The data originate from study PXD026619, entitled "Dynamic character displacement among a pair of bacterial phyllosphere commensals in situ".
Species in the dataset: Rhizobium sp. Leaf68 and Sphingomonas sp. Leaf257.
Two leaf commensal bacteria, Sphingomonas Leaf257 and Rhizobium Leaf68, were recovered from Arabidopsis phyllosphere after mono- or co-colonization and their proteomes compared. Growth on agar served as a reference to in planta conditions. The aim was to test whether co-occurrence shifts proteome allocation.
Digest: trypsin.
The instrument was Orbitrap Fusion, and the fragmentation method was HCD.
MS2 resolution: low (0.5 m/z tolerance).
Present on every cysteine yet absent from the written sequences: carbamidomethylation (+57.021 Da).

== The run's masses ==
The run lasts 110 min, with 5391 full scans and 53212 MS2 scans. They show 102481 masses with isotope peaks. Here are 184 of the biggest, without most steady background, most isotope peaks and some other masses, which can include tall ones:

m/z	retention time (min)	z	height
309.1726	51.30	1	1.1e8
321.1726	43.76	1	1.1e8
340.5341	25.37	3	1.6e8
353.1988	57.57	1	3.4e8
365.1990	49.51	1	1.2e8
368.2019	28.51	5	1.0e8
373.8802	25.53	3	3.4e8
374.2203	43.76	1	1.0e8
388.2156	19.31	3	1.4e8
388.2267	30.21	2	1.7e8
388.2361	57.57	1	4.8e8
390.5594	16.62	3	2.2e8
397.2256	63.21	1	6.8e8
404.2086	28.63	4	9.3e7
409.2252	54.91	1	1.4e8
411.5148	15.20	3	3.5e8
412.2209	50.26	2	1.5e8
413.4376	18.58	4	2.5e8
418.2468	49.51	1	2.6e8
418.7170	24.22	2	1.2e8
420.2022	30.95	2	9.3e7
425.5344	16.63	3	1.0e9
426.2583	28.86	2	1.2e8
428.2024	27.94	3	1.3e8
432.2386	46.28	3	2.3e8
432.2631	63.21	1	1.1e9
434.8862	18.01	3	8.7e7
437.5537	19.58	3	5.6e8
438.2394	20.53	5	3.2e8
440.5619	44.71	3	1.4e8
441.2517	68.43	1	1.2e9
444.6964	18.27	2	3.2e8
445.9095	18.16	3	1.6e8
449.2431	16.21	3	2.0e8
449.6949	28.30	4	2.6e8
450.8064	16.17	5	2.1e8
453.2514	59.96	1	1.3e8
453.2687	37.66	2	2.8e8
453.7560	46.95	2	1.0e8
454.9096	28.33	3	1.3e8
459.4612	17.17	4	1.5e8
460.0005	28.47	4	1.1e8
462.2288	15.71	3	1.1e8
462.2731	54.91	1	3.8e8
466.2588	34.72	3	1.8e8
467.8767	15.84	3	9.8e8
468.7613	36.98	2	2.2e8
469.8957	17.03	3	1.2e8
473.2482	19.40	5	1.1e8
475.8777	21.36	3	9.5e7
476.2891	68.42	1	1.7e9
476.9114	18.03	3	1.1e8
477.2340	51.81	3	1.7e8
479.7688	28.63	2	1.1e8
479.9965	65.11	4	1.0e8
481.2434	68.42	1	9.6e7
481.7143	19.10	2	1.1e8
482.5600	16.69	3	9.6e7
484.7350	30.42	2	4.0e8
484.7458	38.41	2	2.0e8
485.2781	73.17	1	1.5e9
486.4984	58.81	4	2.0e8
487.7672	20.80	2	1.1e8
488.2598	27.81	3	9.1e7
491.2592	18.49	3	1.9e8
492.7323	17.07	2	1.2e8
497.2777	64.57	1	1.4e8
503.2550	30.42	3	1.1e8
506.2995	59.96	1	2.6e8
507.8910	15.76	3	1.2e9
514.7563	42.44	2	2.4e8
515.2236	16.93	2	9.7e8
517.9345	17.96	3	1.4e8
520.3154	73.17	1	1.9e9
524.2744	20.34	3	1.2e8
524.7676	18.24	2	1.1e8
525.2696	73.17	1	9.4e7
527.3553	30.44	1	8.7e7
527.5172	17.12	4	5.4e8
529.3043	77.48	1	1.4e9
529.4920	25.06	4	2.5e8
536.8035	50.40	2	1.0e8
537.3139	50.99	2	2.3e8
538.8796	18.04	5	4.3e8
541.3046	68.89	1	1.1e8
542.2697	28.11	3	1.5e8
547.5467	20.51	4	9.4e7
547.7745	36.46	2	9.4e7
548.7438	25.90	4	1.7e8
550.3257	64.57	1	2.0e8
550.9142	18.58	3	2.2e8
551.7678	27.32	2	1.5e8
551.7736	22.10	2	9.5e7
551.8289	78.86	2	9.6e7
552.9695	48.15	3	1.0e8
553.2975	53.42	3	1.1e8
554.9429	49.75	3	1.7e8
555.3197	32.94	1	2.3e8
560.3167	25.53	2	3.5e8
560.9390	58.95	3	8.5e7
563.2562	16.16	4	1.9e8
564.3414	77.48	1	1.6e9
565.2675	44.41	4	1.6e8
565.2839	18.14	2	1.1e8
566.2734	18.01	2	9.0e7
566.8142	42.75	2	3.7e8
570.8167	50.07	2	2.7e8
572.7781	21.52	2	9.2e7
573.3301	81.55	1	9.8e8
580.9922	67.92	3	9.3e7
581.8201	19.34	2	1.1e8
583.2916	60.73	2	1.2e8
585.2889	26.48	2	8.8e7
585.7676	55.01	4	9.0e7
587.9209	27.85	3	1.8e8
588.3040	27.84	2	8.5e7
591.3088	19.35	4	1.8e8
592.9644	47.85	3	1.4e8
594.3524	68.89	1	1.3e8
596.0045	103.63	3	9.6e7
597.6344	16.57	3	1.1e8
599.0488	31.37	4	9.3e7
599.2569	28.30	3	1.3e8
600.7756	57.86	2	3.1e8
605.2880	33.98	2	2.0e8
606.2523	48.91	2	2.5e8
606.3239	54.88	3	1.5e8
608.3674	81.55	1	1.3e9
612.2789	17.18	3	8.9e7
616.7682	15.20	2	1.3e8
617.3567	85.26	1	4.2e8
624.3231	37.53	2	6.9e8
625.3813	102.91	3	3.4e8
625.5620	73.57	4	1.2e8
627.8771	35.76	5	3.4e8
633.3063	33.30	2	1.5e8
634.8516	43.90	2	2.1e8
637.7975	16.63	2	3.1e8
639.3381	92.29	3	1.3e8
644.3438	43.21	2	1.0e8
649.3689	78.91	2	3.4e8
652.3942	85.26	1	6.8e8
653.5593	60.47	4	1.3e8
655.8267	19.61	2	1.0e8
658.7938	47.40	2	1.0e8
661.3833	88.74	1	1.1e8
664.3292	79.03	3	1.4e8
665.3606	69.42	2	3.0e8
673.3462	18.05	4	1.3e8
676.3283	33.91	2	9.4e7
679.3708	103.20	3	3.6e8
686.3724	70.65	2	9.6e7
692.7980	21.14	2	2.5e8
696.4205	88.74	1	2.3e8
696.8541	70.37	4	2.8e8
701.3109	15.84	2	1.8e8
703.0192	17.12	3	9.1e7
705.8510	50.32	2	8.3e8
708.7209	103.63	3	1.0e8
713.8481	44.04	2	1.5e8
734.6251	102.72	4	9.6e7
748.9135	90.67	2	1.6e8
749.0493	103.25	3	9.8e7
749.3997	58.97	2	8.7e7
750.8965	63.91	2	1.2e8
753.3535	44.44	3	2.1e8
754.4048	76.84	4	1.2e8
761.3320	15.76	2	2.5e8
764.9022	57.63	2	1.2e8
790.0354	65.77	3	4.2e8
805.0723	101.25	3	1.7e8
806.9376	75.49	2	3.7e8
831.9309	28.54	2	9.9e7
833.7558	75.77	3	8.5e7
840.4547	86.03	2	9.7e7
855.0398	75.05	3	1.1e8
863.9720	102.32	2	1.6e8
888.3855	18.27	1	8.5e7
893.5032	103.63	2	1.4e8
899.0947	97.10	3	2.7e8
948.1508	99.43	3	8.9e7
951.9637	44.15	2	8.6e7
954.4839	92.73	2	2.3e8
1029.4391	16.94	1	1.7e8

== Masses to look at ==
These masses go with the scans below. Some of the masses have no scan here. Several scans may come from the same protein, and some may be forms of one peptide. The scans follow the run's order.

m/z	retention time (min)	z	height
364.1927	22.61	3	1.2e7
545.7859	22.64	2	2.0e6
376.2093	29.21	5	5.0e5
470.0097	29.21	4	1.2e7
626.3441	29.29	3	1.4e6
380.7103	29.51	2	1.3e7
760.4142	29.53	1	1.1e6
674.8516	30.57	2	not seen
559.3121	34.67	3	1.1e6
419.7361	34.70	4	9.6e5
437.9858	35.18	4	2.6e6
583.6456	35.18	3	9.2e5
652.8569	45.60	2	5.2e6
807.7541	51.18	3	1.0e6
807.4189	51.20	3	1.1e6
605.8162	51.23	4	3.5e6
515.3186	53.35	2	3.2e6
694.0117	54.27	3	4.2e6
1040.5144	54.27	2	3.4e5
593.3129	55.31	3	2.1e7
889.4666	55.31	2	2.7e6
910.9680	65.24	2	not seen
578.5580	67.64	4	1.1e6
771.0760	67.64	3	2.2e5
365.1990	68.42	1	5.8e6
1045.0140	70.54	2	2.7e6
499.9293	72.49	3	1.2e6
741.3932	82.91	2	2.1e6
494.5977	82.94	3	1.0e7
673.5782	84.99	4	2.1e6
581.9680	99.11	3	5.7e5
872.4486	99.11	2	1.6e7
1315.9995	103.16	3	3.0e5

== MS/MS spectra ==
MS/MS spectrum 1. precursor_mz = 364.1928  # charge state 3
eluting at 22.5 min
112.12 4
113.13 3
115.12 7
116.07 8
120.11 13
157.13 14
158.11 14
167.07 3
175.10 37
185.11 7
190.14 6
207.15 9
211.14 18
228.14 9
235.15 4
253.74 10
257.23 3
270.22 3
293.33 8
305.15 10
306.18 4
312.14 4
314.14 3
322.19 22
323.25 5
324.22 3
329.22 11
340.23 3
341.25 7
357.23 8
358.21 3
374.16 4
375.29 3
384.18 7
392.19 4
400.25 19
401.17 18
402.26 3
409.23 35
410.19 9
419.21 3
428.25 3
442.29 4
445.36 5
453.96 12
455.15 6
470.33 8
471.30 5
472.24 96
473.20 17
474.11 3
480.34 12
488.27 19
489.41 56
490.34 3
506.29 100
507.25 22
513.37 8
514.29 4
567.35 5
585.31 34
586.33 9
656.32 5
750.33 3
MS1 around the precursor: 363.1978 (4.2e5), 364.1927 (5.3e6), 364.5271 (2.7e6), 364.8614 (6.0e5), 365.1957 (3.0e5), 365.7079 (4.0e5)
First choice: LAREDPSFR (99%)
From: Elongation factor G (fusA, A0A147J999, Sphingomonas sanguinis)
Assignments: 506.29 (y4), 489.41 (y8++), 175.10 (y1), 409.23 (y3), 585.31 (b5), 507.25 (y4 13C), 322.19 (y2), 488.27 (y4-H2O), 157.13 (a2 or y1-H2O), 120.11 (immonium F), 480.34 (y8-H2O++), 453.96 (y7++), 305.15 (y2-NH3), 253.74 (y4++), 410.19 (y3 13C), 586.33 (b5 13C), 470.33 (b4), 293.33 (b5++), 185.11 (b2), 341.25 (b3), 392.19 (y3-NH3), 750.33 (y6)

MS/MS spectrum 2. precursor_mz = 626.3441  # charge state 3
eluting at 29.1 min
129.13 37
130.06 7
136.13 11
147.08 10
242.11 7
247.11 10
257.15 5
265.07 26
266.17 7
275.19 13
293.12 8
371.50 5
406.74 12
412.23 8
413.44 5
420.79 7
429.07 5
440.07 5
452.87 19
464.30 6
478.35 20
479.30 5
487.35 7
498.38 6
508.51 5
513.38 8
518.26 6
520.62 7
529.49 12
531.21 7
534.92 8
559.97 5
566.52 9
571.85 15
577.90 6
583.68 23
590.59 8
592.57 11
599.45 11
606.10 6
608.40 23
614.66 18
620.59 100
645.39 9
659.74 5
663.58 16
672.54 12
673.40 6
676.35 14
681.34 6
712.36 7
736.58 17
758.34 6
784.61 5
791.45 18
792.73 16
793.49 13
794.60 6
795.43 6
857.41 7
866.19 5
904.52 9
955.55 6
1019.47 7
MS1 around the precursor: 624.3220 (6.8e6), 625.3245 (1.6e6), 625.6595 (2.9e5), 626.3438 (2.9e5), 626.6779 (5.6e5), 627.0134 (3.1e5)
First choice: EYLKKPVDIDYTHKK (99%)
From: Elongation factor G (fusA, A0A147J999, Sphingomonas sanguinis)
Assignments: 620.59 (precursor-H2O+++), 129.13 (y1-H2O), 265.07 (a2), 608.40 (y10++), 583.68 (y14+++), 478.35 (b8-H2O++), 452.87 (y7++), 791.45 (y6), 736.58 (y12++), 663.58 (y11-H2O++), 676.35 (y5), 275.19 (y2), 672.54 (y11++), 599.45 (y10-H2O++), 136.13 (immonium Y), 147.08 (y1), 904.52 (y7), 645.39 (b5-NH3), 534.92 (b9-H2O++ or b13+++), 412.23 (y3), 293.12 (b2), 513.38 (y4), 420.79 (b7-H2O++), 487.35 (b8++), 1019.47 (y8), 955.55 (b8-H2O), 559.97 (y9++)

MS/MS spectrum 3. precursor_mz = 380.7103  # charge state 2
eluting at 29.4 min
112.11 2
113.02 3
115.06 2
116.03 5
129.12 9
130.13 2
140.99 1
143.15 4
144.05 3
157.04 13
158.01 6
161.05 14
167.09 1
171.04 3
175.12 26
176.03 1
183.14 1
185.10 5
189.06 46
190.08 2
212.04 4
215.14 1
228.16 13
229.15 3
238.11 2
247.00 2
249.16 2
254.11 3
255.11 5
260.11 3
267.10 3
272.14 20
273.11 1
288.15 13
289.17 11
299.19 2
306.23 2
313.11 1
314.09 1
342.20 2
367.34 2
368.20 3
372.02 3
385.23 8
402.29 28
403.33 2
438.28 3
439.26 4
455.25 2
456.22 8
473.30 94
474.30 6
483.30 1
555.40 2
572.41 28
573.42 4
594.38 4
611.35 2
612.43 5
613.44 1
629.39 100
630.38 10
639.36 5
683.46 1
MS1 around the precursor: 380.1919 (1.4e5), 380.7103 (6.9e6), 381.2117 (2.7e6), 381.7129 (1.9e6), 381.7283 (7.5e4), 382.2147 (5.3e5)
First choice: MGVALNR (99%)
From: Elongation factor G (fusA, A0A147J999, Sphingomonas sanguinis)
Assignments: 629.39 (y6), 473.30 (y4), 189.06 (b2), 572.41 (y5), 402.29 (y3), 175.12 (y1), 272.14 (y2-NH3), 161.05 (a2), 288.15 (b3), 157.04 (y1-H2O), 289.17 (y2), 630.38 (y6 13C), 456.22 (y4-NH3), 385.23 (y3-NH3), 474.30 (y4 13C), 612.43 (y6-NH3), 573.42 (y5 13C), 171.04 (b2-H2O), 260.11 (a3), 555.40 (y5-NH3), 403.33 (y3 13C), 613.44 (y6-NH3 13C)

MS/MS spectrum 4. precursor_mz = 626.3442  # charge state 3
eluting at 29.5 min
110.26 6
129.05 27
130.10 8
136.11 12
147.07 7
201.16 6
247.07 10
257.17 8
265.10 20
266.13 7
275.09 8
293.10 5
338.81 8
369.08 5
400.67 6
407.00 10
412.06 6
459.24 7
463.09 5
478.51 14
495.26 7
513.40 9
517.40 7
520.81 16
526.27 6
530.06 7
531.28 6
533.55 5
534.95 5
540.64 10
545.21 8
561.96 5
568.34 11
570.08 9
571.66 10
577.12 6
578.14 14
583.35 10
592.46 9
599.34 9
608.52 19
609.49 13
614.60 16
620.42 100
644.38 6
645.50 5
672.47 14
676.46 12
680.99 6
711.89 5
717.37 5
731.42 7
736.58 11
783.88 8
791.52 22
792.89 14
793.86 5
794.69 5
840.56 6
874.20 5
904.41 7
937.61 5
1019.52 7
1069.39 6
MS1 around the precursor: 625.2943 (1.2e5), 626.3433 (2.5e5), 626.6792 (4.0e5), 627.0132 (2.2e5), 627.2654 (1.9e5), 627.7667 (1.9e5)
Same precursor as scan 2 and at about the same time. Shared peaks include that scan's y4, y5, y6, y7, y8, y10++, y11++ and y12++.
First choice: EYLKKPVDIDYTHKK (99%)
From: Elongation factor G (fusA, A0A147J999, Sphingomonas sanguinis)
Assignments: 620.42 (precursor-H2O+++), 791.52 (y6), 265.10 (a2), 608.52 (y10++), 672.47 (y11++), 792.89 (y13++ or b13-H2O++), 478.51 (b8-H2O++), 676.46 (y5), 136.11 (immonium Y), 736.58 (y12++), 599.34 (y10-H2O++), 513.40 (y4), 592.46 (b10-H2O++), 275.09 (y2 or b2-H2O), 338.81 (y5++), 517.40 (b4-NH3), 1019.52 (y8), 904.41 (y7), 840.56 (b7-H2O), 644.38 (b5-H2O), 110.26 (immonium H), 293.10 (b2)

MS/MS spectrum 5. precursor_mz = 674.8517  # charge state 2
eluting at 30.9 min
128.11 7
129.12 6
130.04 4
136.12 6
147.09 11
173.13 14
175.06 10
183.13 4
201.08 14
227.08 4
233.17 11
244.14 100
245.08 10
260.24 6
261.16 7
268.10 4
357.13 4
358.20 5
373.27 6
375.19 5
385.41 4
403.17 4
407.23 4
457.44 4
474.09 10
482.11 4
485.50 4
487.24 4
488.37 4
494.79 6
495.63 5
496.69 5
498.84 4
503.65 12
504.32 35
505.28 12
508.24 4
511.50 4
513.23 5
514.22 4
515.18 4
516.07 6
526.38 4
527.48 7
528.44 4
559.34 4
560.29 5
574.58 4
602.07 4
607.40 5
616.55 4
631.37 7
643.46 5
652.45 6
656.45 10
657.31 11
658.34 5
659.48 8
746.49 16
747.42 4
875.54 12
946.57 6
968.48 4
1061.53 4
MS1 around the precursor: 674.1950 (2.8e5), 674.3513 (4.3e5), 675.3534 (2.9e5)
First choice: VTSDAESGQTIIK (99%)
From: Elongation factor G (fusA, A0A147J999, Sphingomonas sanguinis)
Assignments: 746.49 (y7), 201.08 (b2), 173.13 (a2), 875.54 (y8), 147.09 (y1), 474.09 (y9++ or b5), 659.48 (y6), 946.57 (y9), 373.27 (y3), 375.19 (a4), 403.17 (b4), 183.13 (b2-H2O), 457.44 (y4-NH3)

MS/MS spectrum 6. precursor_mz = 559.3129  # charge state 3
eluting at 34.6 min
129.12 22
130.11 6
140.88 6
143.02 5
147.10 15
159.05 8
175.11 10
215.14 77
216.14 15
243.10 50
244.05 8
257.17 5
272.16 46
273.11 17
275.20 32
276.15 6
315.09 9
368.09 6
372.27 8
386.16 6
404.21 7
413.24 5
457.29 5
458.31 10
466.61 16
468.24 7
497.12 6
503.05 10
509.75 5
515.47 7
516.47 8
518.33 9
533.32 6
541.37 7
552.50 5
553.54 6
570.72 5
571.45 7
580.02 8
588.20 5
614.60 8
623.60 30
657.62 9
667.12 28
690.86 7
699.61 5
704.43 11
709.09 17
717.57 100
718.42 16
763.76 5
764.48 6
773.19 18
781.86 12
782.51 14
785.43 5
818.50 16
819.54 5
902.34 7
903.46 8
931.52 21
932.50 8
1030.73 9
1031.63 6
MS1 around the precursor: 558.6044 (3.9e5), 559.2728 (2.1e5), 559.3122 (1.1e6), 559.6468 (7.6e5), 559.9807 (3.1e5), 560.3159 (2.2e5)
First choice: LETSSQVLNSVKDKK (99%)
From: Elongation factor G (fusA, A0A147J999, Sphingomonas sanguinis)
Assignments: 717.57 (y13++), 215.14 (a2), 243.10 (b2), 275.20 (y2), 623.60 (y11++), 667.12 (y12++), 129.12 (y1-H2O), 931.52 (y8), 466.61 (y8++), 818.50 (y7), 147.10 (y1), 781.86 (y14++), 704.43 (y6), 1030.73 (y9), 518.33 (y4), 932.50 (y8 13C), 372.27 (y3-H2O), 1031.63 (y9 13C), 413.24 (b4-H2O), 819.54 (y7 13C), 257.17 (y2-H2O), 457.29 (y8-H2O++)

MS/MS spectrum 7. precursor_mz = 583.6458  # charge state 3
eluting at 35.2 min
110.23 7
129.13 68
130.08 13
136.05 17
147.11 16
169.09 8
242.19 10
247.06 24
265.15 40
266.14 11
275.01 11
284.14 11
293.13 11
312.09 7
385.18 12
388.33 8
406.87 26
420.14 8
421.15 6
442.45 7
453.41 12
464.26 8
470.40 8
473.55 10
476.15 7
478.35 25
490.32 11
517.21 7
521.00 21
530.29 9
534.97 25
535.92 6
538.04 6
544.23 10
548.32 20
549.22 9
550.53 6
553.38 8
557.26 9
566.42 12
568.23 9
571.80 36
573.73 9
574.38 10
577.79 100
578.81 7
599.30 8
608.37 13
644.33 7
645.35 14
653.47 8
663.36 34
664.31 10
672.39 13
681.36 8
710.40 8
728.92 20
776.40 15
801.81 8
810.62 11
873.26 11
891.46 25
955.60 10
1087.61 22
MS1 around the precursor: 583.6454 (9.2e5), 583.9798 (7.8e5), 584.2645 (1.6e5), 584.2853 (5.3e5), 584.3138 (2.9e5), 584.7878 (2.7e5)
Against scan 2, this peptide measures about 128.09 Da lighter. Recurring here: that scan's b2 and y1. Shifted by that mass: that scan's y3 to 284.14 (y2 here), y4 to 385.18 (y3 here), y5 to 548.32 (y4 here), y6 to 663.36 (y5 here), y7 to 776.40 (y6 here).
First choice: EYLKKPVDIDYTHK (99%)
From: Elongation factor G (fusA, A0A147J999, Sphingomonas sanguinis)
Assignments: 577.79 (precursor-H2O+++), 129.13 (y1-H2O), 265.15 (a2), 663.36 (y5), 478.35 (b8-H2O++), 891.46 (y7), 1087.61 (y9), 548.32 (y4), 728.92 (y12++), 136.05 (immonium Y), 147.11 (y1), 776.40 (y6), 645.35 (y5-H2O or b5-NH3), 672.39 (y11++), 608.37 (y10++), 385.18 (y3), 293.13 (b2), 284.14 (y2), 810.62 (y13++), 664.31 (y5 13C), 955.60 (b8-H2O), 544.23 (y9++ or b9++), 530.29 (y4-H2O), 549.22 (y4 13C), 599.30 (y10-H2O++), 110.23 (immonium H), 517.21 (b4-NH3), 644.33 (b5-H2O)

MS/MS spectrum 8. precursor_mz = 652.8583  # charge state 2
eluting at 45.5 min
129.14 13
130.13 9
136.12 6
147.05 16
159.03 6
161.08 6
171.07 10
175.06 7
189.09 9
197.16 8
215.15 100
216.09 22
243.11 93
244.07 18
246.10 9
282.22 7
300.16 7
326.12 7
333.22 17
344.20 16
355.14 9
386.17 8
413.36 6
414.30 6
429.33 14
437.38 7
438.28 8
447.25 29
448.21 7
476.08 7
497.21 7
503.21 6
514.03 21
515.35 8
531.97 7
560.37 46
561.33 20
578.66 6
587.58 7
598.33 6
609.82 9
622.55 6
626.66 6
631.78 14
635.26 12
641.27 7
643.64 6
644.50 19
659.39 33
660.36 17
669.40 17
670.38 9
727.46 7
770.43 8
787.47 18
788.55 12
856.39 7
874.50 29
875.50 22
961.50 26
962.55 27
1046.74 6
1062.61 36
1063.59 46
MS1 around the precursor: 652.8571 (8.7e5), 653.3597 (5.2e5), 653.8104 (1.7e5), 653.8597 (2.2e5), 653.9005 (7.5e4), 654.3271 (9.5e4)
Relative to scan 6, the neutral mass is about 371.21 Da lighter. Shared peaks include that scan's b2 and y1. Moved by the same mass, divided by the ion's charge: that scan's y6 to 333.22 (y3 here), y7 to 447.25 (y4 here), y8 to 560.37 (y5 here), y9 to 659.39 (y6 here), y13++ to 531.97 (y10++ here).
First choice: LETSSQVLNSVK (99%)
From: Elongation factor G (fusA, A0A147J999, Sphingomonas sanguinis)
Assignments: 215.15 (a2), 243.11 (b2), 560.37 (y5), 1062.61 (y10), 659.39 (y6), 447.25 (y4), 874.50 (y8), 961.50 (y9), 561.33 (y5 13C), 787.47 (y7), 660.36 (y6 13C), 333.22 (y3), 344.20 (b3), 147.05 (y1), 129.14 (y1-H2O), 788.55 (y7 13C), 246.10 (y2), 770.43 (y7-NH3), 326.12 (b3-H2O), 531.97 (y10++), 727.46 (b7-H2O), 448.21 (y4 13C), 856.39 (y8-H2O)

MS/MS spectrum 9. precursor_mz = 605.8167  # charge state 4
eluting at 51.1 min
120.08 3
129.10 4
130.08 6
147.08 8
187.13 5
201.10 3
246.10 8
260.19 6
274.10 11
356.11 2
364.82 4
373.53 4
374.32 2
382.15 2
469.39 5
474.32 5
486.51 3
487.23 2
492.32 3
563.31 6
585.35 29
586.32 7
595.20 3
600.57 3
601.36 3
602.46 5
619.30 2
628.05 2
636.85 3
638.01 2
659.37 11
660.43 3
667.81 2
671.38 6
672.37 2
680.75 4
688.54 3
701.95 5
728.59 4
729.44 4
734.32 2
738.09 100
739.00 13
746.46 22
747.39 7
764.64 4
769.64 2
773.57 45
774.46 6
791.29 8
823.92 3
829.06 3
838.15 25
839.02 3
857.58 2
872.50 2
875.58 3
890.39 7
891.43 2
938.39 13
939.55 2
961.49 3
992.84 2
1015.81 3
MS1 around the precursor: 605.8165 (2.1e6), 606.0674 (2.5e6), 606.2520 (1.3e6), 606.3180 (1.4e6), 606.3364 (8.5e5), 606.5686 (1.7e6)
Relative to scan 5, this peptide measures about 1071.55 Da heavier. Shared peaks include that scan's y1, y6, y7 and y8.
First choice: LAREDPSFRVTSDAESGQTIIK (99%)
From: Elongation factor G (fusA, A0A147J999, Sphingomonas sanguinis)
Assignments: 738.09 (b13++), 773.57 (b14++), 585.35 (b5 or y5-NH3), 838.15 (b15++), 746.46 (y7), 659.37 (y6), 147.08 (y1), 747.39 (y7 13C), 130.08 (y1-NH3), 260.19 (y2), 474.32 (y4), 602.46 (y5), 129.10 (y1-H2O), 660.43 (y6 13C), 120.08 (immonium F), 636.85 (b11++), 875.58 (y8)

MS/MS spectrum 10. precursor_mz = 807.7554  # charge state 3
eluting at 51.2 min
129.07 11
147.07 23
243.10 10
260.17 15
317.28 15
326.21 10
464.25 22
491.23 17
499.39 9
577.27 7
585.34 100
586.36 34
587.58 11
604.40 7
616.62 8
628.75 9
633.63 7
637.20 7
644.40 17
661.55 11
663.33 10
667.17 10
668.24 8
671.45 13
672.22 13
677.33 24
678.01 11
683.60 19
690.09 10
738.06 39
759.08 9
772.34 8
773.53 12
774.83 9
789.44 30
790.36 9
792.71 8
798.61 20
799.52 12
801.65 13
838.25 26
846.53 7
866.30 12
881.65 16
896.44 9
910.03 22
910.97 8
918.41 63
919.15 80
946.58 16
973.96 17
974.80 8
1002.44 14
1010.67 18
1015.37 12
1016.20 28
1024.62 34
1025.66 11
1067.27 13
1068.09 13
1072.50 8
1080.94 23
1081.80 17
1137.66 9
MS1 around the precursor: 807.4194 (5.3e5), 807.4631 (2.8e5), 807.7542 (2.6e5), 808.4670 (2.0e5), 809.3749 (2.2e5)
First choice: LAREDPSFRVTSDAESGQTIIK picked at isotope +1 (99%)
From: Elongation factor G (fusA, A0A147J999, Sphingomonas sanguinis)
Assignments: 585.34 (b5), 918.41 (y17++), 738.06 (b13++), 1024.62 (b19++), 586.36 (b5 13C), 838.25 (b15++), 147.07 (y1), 1080.94 (b20++), 683.60 (b19+++), 973.96 (b18++), 881.65 (b16++), 946.58 (y9), 260.17 (y2), 671.45 (b12-H2O++), 801.65 (precursor-H2O+++), 773.53 (b14++), 129.07 (y1-H2O), 243.10 (y2-NH3), 1137.66 (b21++), 1072.50 (b9), 637.20 (b11++)

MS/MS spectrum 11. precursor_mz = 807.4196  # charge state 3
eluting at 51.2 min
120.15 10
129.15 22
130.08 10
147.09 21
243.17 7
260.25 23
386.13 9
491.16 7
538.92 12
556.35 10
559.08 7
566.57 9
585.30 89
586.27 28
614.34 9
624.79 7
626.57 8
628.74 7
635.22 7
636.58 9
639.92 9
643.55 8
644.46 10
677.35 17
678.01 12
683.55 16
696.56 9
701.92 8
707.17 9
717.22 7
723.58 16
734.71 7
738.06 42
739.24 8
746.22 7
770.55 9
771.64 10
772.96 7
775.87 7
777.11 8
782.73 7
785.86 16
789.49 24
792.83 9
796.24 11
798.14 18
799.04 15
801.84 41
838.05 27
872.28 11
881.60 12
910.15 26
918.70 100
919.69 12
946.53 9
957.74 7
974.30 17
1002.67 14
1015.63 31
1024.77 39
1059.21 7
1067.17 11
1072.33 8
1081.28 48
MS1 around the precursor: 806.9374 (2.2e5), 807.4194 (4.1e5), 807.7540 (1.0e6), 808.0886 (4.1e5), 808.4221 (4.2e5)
Same neutral mass as scan 9, in a different charge state and at about the same time. The peaks in common include scan 9's b13++, b15++, y1 and y2.
First choice: LAREDPSFRVTSDAESGQTIIK (99%)
From: Elongation factor G (fusA, A0A147J999, Sphingomonas sanguinis)
Assignments: 918.70 (y17++), 585.30 (b5), 1081.28 (b20++), 738.06 (b13++), 801.84 (precursor-H2O+++), 1024.77 (b19++), 1015.63 (b19-H2O++), 586.27 (b5 13C), 838.05 (b15++), 910.15 (b17++), 260.25 (y2), 129.15 (y1-H2O), 147.09 (y1), 974.30 (b18++), 683.55 (b19+++), 881.60 (b16++), 120.15 (immonium F), 946.53 (y9), 559.08 (b15+++), 243.17 (y2-NH3)

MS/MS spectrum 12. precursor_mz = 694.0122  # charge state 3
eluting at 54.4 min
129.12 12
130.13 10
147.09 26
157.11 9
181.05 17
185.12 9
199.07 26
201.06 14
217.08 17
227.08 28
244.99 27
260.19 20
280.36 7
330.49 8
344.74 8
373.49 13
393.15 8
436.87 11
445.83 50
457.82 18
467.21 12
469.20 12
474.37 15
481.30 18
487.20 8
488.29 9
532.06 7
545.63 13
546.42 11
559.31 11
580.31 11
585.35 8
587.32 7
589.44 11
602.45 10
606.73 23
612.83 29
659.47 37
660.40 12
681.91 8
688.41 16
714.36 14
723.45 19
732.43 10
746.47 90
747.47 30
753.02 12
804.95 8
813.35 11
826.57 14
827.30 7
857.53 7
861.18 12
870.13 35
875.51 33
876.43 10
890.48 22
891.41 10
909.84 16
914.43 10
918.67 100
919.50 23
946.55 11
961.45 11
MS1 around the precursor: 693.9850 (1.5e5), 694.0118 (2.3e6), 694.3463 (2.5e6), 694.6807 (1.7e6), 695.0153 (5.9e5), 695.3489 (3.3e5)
Compared with scan 11, this peptide measures about 340.22 Da lighter. Recurring here: scan 11's y1, y2, y9 and y17++.
First choice: EDPSFRVTSDAESGQTIIK (99%)
From: Elongation factor G (fusA, A0A147J999, Sphingomonas sanguinis)
Assignments: 918.67 (y17++), 746.47 (y7), 659.47 (y6), 870.13 (y16++), 875.51 (y8), 747.47 (y7 13C), 227.08 (b2-H2O), 147.09 (y1), 260.19 (y2), 217.08 (a2), 474.37 (y4), 826.57 (y15++), 714.36 (b6-H2O), 129.12 (y1-H2O), 660.40 (y6 13C), 753.02 (y14++), 946.55 (y9), 914.43 (b8-H2O), 602.45 (y5), 876.43 (y8 13C), 732.43 (b6), 585.35 (y5-NH3), 330.49 (y6++), 857.53 (y8-H2O)

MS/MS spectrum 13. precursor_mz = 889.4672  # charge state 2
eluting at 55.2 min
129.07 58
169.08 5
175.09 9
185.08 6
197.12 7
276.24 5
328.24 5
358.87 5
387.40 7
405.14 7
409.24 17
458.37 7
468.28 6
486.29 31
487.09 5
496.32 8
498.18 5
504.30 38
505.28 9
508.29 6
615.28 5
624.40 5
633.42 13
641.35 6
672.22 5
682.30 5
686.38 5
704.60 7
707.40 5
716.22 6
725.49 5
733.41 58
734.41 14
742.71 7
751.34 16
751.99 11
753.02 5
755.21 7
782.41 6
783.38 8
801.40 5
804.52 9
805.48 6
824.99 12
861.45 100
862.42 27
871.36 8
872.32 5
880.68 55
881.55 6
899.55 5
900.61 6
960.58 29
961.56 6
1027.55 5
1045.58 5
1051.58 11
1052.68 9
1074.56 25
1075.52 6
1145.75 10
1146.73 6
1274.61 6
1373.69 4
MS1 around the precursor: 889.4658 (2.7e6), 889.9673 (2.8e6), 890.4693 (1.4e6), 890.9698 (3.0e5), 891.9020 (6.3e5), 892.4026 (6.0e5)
First choice: EFKVEANVGAPQVAYR (99%)
From: Elongation factor G (fusA, A0A147J999, Sphingomonas sanguinis)
Assignments: 861.45 (y8), 733.41 (y6), 880.68 (precursor-H2O++), 504.30 (b4), 486.29 (b4-H2O), 960.58 (y9), 862.42 (y8 13C), 1074.56 (y10), 409.24 (y3), 751.34 (y14++), 734.41 (y6 13C), 633.42 (b5), 824.99 (y15++), 1145.75 (y11), 505.28 (b4 13C), 804.52 (y7), 175.09 (y1), 405.14 (b3), 1075.52 (y10 13C), 1274.61 (y12), 508.29 (y4), 961.56 (y9 13C), 1146.73 (y11 13C), 900.61 (b8-NH3), 686.38 (b6-H2O), 1045.58 (b10), 1027.55 (b10-H2O), 801.40 (b7-NH3), 899.55 (b8-H2O), 615.28 (b5-H2O), 1373.69 (y13)

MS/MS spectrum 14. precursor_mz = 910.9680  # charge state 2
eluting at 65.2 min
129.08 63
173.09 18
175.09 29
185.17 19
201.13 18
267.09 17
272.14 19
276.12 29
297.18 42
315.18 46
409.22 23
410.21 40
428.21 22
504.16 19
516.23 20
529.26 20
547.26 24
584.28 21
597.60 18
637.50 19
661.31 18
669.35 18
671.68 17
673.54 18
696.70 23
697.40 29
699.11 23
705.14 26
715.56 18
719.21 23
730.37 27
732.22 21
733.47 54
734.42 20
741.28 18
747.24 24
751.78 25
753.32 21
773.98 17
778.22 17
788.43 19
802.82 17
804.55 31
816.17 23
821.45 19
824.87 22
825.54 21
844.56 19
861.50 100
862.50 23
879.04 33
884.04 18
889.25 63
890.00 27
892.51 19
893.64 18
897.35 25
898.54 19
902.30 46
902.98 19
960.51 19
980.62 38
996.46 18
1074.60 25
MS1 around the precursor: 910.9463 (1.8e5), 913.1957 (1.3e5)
Relative to scan 13, this peptide measures about 43.00 Da heavier. Recurring here: that scan's y1, y3, y6, y7 and y10. Moved by the same mass: scan 13's b4 to 547.26.
First choice: [+43.0058]-EFKVEANVGAPQVAYR (85%)
From: Elongation factor G (fusA, A0A147J999, Sphingomonas sanguinis)
Assignments: 861.50 (y8 or b7), 733.47 (y6), 902.30 (precursor-H2O++), 804.55 (y7), 175.09 (y1), 730.37 (b6-NH3), 1074.60 (y10), 547.26 (b4), 747.24 (b6), 409.22 (y3), 529.26 (b4-H2O), 734.42 (y6 13C), 844.56 (b7-NH3 or y8-NH3), 960.51 (y9 or b8), 173.09 (b1)

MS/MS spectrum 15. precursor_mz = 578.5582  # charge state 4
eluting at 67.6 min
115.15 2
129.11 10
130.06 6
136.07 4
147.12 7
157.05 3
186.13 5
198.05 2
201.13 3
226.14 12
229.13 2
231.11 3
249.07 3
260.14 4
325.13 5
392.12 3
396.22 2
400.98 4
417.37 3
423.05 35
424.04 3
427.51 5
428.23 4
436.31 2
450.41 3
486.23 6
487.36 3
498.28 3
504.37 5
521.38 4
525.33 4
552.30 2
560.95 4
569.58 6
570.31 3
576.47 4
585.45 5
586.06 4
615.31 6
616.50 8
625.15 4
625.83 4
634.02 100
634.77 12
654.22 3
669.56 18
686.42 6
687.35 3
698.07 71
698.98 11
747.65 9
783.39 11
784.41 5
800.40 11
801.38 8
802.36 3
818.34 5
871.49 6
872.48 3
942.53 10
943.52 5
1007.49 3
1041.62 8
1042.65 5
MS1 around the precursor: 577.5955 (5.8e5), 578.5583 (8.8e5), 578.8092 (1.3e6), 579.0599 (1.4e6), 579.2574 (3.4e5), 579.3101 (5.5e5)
Against scan 13, the neutral mass is about 533.28 Da heavier. Recurring here: scan 13's b4. Shifted by that mass: that scan's y3 to 942.53 (y7 here), y4 to 1041.62 (y8 here).
First choice: EFKVEANVGAPQVAYREYLK (99%)
From: Elongation factor G (fusA, A0A147J999, Sphingomonas sanguinis)
Assignments: 634.02 (y10++), 698.07 (y12++), 423.05 (y10+++), 669.56 (y11++), 800.40 (b7-H2O), 129.11 (y1-H2O), 942.53 (y7), 747.65 (y13++), 1041.62 (y8), 147.12 (y1), 615.31 (b5-H2O), 871.49 (y6), 686.42 (b6-H2O), 1042.65 (y8 13C), 818.34 (b7), 943.52 (y7 13C), 504.37 (b4), 136.07 (immonium Y), 872.48 (y6 13C), 552.30 (y4)

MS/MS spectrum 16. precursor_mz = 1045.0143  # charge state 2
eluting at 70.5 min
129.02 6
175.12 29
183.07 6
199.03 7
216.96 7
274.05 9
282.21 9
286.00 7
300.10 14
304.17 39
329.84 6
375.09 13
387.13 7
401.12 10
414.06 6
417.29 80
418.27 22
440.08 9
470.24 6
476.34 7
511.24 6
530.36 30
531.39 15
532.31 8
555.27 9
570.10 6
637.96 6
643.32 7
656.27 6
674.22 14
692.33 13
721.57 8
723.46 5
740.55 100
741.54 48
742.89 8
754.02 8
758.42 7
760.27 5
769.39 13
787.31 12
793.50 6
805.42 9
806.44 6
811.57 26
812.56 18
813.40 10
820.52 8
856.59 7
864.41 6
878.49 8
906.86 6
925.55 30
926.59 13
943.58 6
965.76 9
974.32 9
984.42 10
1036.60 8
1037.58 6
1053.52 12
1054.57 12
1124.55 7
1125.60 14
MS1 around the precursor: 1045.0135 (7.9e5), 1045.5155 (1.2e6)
First choice: DTTTGDTLCAQNAPIILER (99%)
From: Elongation factor G (fusA, A0A147J999, Sphingomonas sanguinis)
Assignments: 740.55 (y6), 417.29 (y3), 741.54 (y6 13C), 304.17 (y2), 925.55 (y8), 530.36 (y4), 175.12 (y1), 811.57 (y7), 418.27 (y3 13C), 674.22 (b7-H2O), 300.10 (b3-H2O), 692.33 (b7), 926.59 (y8 13C), 1053.52 (y9), 787.31 (b8-H2O), 401.12 (b4-H2O), 805.42 (b8), 476.34 (b5), 1124.55 (y10), 199.03 (b2-H2O), 793.50 (y7-H2O), 723.46 (y6-NH3)

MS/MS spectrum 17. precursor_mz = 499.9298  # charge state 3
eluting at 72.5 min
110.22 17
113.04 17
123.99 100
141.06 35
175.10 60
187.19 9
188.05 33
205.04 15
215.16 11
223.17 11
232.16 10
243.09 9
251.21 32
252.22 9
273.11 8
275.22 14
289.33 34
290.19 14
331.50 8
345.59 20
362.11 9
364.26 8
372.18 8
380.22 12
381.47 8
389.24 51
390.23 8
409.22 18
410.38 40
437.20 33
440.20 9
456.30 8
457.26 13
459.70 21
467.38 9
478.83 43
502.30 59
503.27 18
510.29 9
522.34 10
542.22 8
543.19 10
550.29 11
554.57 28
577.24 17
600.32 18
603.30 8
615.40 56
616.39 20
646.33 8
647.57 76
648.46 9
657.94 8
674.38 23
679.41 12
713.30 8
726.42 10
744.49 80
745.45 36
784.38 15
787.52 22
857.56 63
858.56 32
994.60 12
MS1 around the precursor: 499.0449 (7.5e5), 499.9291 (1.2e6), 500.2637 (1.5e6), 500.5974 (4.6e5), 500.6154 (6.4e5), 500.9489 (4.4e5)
First choice: GM[+15.9949]GELHLEILVDR (99%)
From: Elongation factor G (fusA, A0A147J999, Sphingomonas sanguinis)
Assignments: 744.49 (y6), 647.57 (y11++), 857.56 (y7), 175.10 (y1), 502.30 (y4), 615.40 (y5), 389.24 (y3), 745.45 (y6 13C), 858.56 (y7 13C), 554.57 (y9++), 616.39 (y5 13C), 503.27 (y4 13C), 110.22 (immonium H), 205.04 (b2), 290.19 (y2), 994.60 (y8), 726.42 (y6-H2O or a7), 390.23 (y3 13C), 273.11 (y2-NH3), 372.18 (y3-NH3)

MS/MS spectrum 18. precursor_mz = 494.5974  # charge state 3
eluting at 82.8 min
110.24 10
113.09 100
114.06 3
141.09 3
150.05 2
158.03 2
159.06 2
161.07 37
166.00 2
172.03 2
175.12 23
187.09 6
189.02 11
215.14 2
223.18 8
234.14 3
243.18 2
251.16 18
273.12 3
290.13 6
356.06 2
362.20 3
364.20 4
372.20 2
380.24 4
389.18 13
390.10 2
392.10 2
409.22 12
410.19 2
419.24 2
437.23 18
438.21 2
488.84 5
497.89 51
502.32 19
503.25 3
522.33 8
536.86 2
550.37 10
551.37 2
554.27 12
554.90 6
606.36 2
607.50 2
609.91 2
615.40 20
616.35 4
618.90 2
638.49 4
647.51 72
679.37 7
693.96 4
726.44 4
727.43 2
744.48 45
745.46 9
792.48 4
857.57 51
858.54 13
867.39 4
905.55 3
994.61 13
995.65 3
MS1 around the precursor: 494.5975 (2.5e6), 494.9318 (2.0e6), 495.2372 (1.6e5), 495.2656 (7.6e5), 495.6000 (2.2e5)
Compared with scan 17, this peptide measures about 16.00 Da lighter. Recurring here: scan 17's y3, y4, y5, y6, y7, y8, y9++ and y11++. Shifted by that mass: scan 17's b2 to 189.02.
First choice: GMGELHLEILVDR (99%)
From: Elongation factor G (fusA, A0A147J999, Sphingomonas sanguinis)
Assignments: 647.51 (y11++), 857.57 (y7), 497.89 (y8++), 744.48 (y6), 161.07 (a2), 175.12 (y1), 615.40 (y5), 502.32 (y4), 994.61 (y8), 858.54 (y7 13C), 389.18 (y3), 554.27 (y9++), 189.02 (b2), 110.24 (immonium H), 745.46 (y6 13C), 290.13 (y2), 867.39 (b8), 726.44 (y6-H2O), 616.35 (y5 13C), 503.25 (y4 13C), 995.65 (y8 13C), 273.12 (y2-NH3), 727.43 (y6-H2O 13C), 390.10 (y3 13C)

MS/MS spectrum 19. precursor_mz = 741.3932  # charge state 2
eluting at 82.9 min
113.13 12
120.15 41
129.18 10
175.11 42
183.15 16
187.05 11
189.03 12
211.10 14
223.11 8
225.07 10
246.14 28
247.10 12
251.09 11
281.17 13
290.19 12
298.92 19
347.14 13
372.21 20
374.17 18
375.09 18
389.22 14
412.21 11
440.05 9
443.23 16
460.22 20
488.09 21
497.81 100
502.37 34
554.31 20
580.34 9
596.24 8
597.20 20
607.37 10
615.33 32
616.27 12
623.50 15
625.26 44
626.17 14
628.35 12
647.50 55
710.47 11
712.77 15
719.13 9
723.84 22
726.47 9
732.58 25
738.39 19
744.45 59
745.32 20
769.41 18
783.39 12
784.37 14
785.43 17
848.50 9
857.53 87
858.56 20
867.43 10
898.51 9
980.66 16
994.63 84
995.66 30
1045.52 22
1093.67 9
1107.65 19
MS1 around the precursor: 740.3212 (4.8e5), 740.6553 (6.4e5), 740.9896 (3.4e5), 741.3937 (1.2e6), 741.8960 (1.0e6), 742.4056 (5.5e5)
The same neutral mass as scan 18, at another charge and at about the same time. Recurring here: scan 18's y4, y5, y6, y7, y8, y8++, y9++ and y11++.
First choice: GMGELHLEILVDR (99%)
From: Elongation factor G (fusA, A0A147J999, Sphingomonas sanguinis)
Assignments: 497.81 (y8++), 857.53 (y7), 994.63 (y8), 744.45 (y6), 647.50 (y11++), 625.26 (b6), 175.11 (y1), 502.37 (y4), 615.33 (y5), 995.66 (y8 13C), 246.14 (b3), 732.58 (precursor-H2O++), 488.09 (b5), 858.56 (y7 13C), 460.22 (a5), 372.21 (y3-NH3), 554.31 (y9++), 745.32 (y6 13C), 738.39 (b7), 1107.65 (y9), 626.17 (b6 13C), 389.22 (y3), 347.14 (a4), 290.19 (y2), 189.03 (b2), 616.27 (y5 13C), 607.37 (b6-H2O), 867.43 (b8), 726.47 (y6-H2O), 1093.67 (b10)

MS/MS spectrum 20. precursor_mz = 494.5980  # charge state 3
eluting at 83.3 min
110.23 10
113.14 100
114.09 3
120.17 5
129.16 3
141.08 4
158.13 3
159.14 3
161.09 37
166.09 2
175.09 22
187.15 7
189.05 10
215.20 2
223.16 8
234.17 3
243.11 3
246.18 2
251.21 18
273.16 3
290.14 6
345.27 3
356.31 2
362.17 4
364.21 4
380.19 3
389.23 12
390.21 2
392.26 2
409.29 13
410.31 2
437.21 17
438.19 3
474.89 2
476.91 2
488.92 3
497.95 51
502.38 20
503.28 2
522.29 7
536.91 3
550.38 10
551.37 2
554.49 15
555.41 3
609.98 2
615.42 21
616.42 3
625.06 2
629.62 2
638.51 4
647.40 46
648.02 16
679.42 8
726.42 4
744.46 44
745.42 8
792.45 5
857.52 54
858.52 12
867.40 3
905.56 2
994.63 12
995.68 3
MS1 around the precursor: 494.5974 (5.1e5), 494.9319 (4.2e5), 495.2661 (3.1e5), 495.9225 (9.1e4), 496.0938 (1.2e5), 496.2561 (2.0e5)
The same neutral mass as scan 19, at another charge and at about the same time. The peaks in common include scan 19's y4, y5, y6, y7, y8, y8++, y9++ and y11++.
First choice: GMGELHLEILVDR (99%)
From: Elongation factor G (fusA, A0A147J999, Sphingomonas sanguinis)
Assignments: 857.52 (y7), 497.95 (y8++), 647.40 (y11++), 744.46 (y6), 161.09 (a2), 175.09 (y1), 615.42 (y5), 502.38 (y4), 554.49 (y9++), 389.23 (y3), 994.63 (y8), 858.52 (y7 13C), 189.05 (b2), 110.23 (immonium H), 745.42 (y6 13C), 290.14 (y2), 726.42 (y6-H2O), 616.42 (y5 13C), 867.40 (b8), 273.16 (y2-NH3), 995.68 (y8 13C), 158.13 (y1-NH3), 246.18 (b3), 503.28 (y4 13C), 390.21 (y3 13C)

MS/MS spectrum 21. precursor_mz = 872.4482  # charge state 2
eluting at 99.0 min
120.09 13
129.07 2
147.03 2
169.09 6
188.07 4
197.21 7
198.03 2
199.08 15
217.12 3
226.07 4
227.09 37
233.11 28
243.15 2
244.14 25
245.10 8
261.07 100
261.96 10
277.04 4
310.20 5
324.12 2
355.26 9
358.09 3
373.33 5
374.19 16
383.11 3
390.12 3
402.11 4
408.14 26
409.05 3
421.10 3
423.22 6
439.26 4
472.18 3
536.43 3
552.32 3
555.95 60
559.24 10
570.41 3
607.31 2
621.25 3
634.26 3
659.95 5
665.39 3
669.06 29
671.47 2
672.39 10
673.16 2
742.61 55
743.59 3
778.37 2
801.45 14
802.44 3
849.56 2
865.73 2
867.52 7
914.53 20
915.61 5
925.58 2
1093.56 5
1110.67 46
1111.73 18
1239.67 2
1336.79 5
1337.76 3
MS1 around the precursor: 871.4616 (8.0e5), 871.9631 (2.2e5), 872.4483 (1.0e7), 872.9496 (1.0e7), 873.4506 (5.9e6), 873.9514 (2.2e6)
First choice: MEFPEPVIELSVEPK (99%)
From: Elongation factor G (fusA, A0A147J999, Sphingomonas sanguinis)
Assignments: 261.07 (b2), 555.95 (y10++), 742.61 (y13++), 1110.67 (y10), 227.09 (y2-NH3), 669.06 (y12++), 233.11 (a2), 408.14 (b3), 244.14 (y2), 914.53 (y8), 1111.73 (y10 13C), 801.45 (y7), 120.09 (immonium F), 672.39 (y6), 559.24 (y5), 355.26 (y3-H2O), 373.33 (y3), 1336.79 (y12), 1093.56 (y10-NH3), 915.61 (y8 13C), 226.07 (y2-H2O), 472.18 (y4), 1337.76 (y12 13C), 634.26 (b5), 409.05 (b3 13C), 390.12 (b3-H2O), 147.03 (y1), 129.07 (y1-H2O), 243.15 (b2-H2O), 925.58 (b8-H2O), 1239.67 (y11)

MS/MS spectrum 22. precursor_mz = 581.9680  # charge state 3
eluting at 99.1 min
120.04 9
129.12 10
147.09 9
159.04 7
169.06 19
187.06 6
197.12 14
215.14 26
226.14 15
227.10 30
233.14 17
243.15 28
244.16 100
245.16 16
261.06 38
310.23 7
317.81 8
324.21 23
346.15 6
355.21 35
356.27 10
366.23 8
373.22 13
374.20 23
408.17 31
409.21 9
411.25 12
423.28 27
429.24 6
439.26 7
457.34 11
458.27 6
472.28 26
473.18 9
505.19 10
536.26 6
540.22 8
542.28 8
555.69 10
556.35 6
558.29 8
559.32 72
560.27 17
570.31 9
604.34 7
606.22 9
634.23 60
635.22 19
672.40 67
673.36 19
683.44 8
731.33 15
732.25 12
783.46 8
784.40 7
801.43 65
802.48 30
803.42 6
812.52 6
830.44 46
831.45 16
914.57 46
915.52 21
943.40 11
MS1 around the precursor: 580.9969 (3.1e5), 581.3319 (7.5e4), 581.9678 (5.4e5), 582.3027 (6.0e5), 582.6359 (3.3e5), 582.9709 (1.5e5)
The same neutral mass as scan 21, at another charge and at about the same time. Shared peaks include that scan's y2, y3, y4, y5, y6, y7, y8 and y10++.
First choice: MEFPEPVIELSVEPK (99%)
From: Elongation factor G (fusA, A0A147J999, Sphingomonas sanguinis)
Assignments: 244.16 (y2), 559.32 (y5), 672.40 (y6), 801.43 (y7), 634.23 (b5), 914.57 (y8), 830.44 (b7), 261.06 (b2), 355.21 (y3-H2O), 408.17 (b3), 802.48 (y7 13C), 227.10 (y2-NH3), 243.15 (b2-H2O), 472.28 (y4), 915.52 (y8 13C), 635.22 (b5 13C), 673.36 (y6 13C), 233.14 (a2), 560.27 (y5 13C), 831.45 (b7 13C), 226.14 (y2-H2O), 731.33 (b6), 373.22 (y3), 943.40 (b8), 555.69 (y10++), 356.27 (y3-H2O 13C), 129.12 (y1-H2O), 505.19 (b4), 409.21 (b3 13C), 120.04 (immonium F), 473.18 (y4 13C), 147.09 (y1), 606.22 (a5), 542.28 (y5-NH3), 783.46 (y7-H2O), 187.06 (y3++)

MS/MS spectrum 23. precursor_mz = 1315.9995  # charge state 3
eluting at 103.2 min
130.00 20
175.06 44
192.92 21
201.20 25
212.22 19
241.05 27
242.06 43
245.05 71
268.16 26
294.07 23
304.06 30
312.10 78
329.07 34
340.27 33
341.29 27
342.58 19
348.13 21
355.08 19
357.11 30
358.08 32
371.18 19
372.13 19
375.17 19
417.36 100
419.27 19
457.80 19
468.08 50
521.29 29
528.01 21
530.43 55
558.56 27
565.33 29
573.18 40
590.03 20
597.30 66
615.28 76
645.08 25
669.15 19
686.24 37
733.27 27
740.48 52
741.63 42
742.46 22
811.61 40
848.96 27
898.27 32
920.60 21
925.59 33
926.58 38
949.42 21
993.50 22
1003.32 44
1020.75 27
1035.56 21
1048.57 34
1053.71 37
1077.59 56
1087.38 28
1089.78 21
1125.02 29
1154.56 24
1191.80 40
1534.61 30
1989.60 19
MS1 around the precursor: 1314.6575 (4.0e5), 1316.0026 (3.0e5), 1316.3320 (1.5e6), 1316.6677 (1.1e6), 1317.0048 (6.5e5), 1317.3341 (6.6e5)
Relative to scan 16, the neutral mass is about 1856.96 Da heavier. Shared peaks include scan 16's y1, y2, y3, y4, y6, y7, y8 and y9.
First choice: EDIQEAYAGDIVALAGLKDTTTGDTLCAQNAPIILER (90%)
From: Elongation factor G (fusA, A0A147J999, Sphingomonas sanguinis)
Assignments: 417.36 (y3), 615.28 (b5), 245.05 (b2), 597.30 (b5-H2O), 530.43 (y4), 740.48 (y6), 175.06 (y1), 811.61 (y7), 1053.71 (y9), 686.24 (b6), 925.59 (y8), 340.27 (b3-H2O), 358.08 (b3), 304.06 (y2), 1154.56 (y33+++), 1035.56 (y9-H2O), 920.60 (b8 or b18-H2O++), 949.42 (a9), 669.15 (b6-NH3), 371.18 (y6++)

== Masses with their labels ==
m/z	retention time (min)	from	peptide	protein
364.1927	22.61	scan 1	LAREDPSFR	fusA
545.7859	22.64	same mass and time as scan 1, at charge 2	LAREDPSFR	fusA
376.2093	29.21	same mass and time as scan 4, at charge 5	EYLKKPVDIDYTHKK	fusA
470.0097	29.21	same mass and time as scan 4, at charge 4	EYLKKPVDIDYTHKK	fusA
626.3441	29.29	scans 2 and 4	EYLKKPVDIDYTHKK	fusA
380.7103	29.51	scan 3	MGVALNR	fusA
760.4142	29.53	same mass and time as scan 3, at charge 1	MGVALNR	fusA
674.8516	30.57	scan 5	VTSDAESGQTIIK	fusA
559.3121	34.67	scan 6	LETSSQVLNSVKDKK	fusA
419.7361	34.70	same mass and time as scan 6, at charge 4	LETSSQVLNSVKDKK	fusA
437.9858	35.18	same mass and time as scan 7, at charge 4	EYLKKPVDIDYTHK	fusA
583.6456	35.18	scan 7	EYLKKPVDIDYTHK	fusA
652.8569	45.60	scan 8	LETSSQVLNSVK	fusA
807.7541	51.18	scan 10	LAREDPSFRVTSDAESGQTIIK picked at isotope +1	fusA
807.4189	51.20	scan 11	LAREDPSFRVTSDAESGQTIIK	fusA
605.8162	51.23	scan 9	LAREDPSFRVTSDAESGQTIIK	fusA
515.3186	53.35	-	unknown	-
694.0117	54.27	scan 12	EDPSFRVTSDAESGQTIIK	fusA
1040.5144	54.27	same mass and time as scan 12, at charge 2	EDPSFRVTSDAESGQTIIK	fusA
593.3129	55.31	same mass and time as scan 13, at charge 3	EFKVEANVGAPQVAYR	fusA
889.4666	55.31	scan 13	EFKVEANVGAPQVAYR	fusA
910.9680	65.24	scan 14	[+43.0058]-EFKVEANVGAPQVAYR	fusA
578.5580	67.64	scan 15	EFKVEANVGAPQVAYREYLK	fusA
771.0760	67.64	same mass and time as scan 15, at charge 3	EFKVEANVGAPQVAYREYLK	fusA
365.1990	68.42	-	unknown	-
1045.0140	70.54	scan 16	DTTTGDTLCAQNAPIILER	fusA
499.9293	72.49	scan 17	GM[+15.9949]GELHLEILVDR	fusA
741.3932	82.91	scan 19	GMGELHLEILVDR	fusA
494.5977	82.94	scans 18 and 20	GMGELHLEILVDR	fusA
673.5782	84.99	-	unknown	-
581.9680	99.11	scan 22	MEFPEPVIELSVEPK	fusA
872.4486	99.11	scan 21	MEFPEPVIELSVEPK	fusA
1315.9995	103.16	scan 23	EDIQEAYAGDIVALAGLKDTTTGDTLCAQNAPIILER	fusA

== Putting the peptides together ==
- Scans 1, 2, 3, 4, 5, 6, 7, 8, 9, 10, 11, 12, 13, 14, 15, 16, 17, 18, 19, 20, 21, 22 and 23: 15 peptides of Elongation factor G (fusA, A0A147J999, Sphingomonas sanguinis). These scans cover residues 335-349, 364-415, 423-464 and 468-498 of its 691 residues.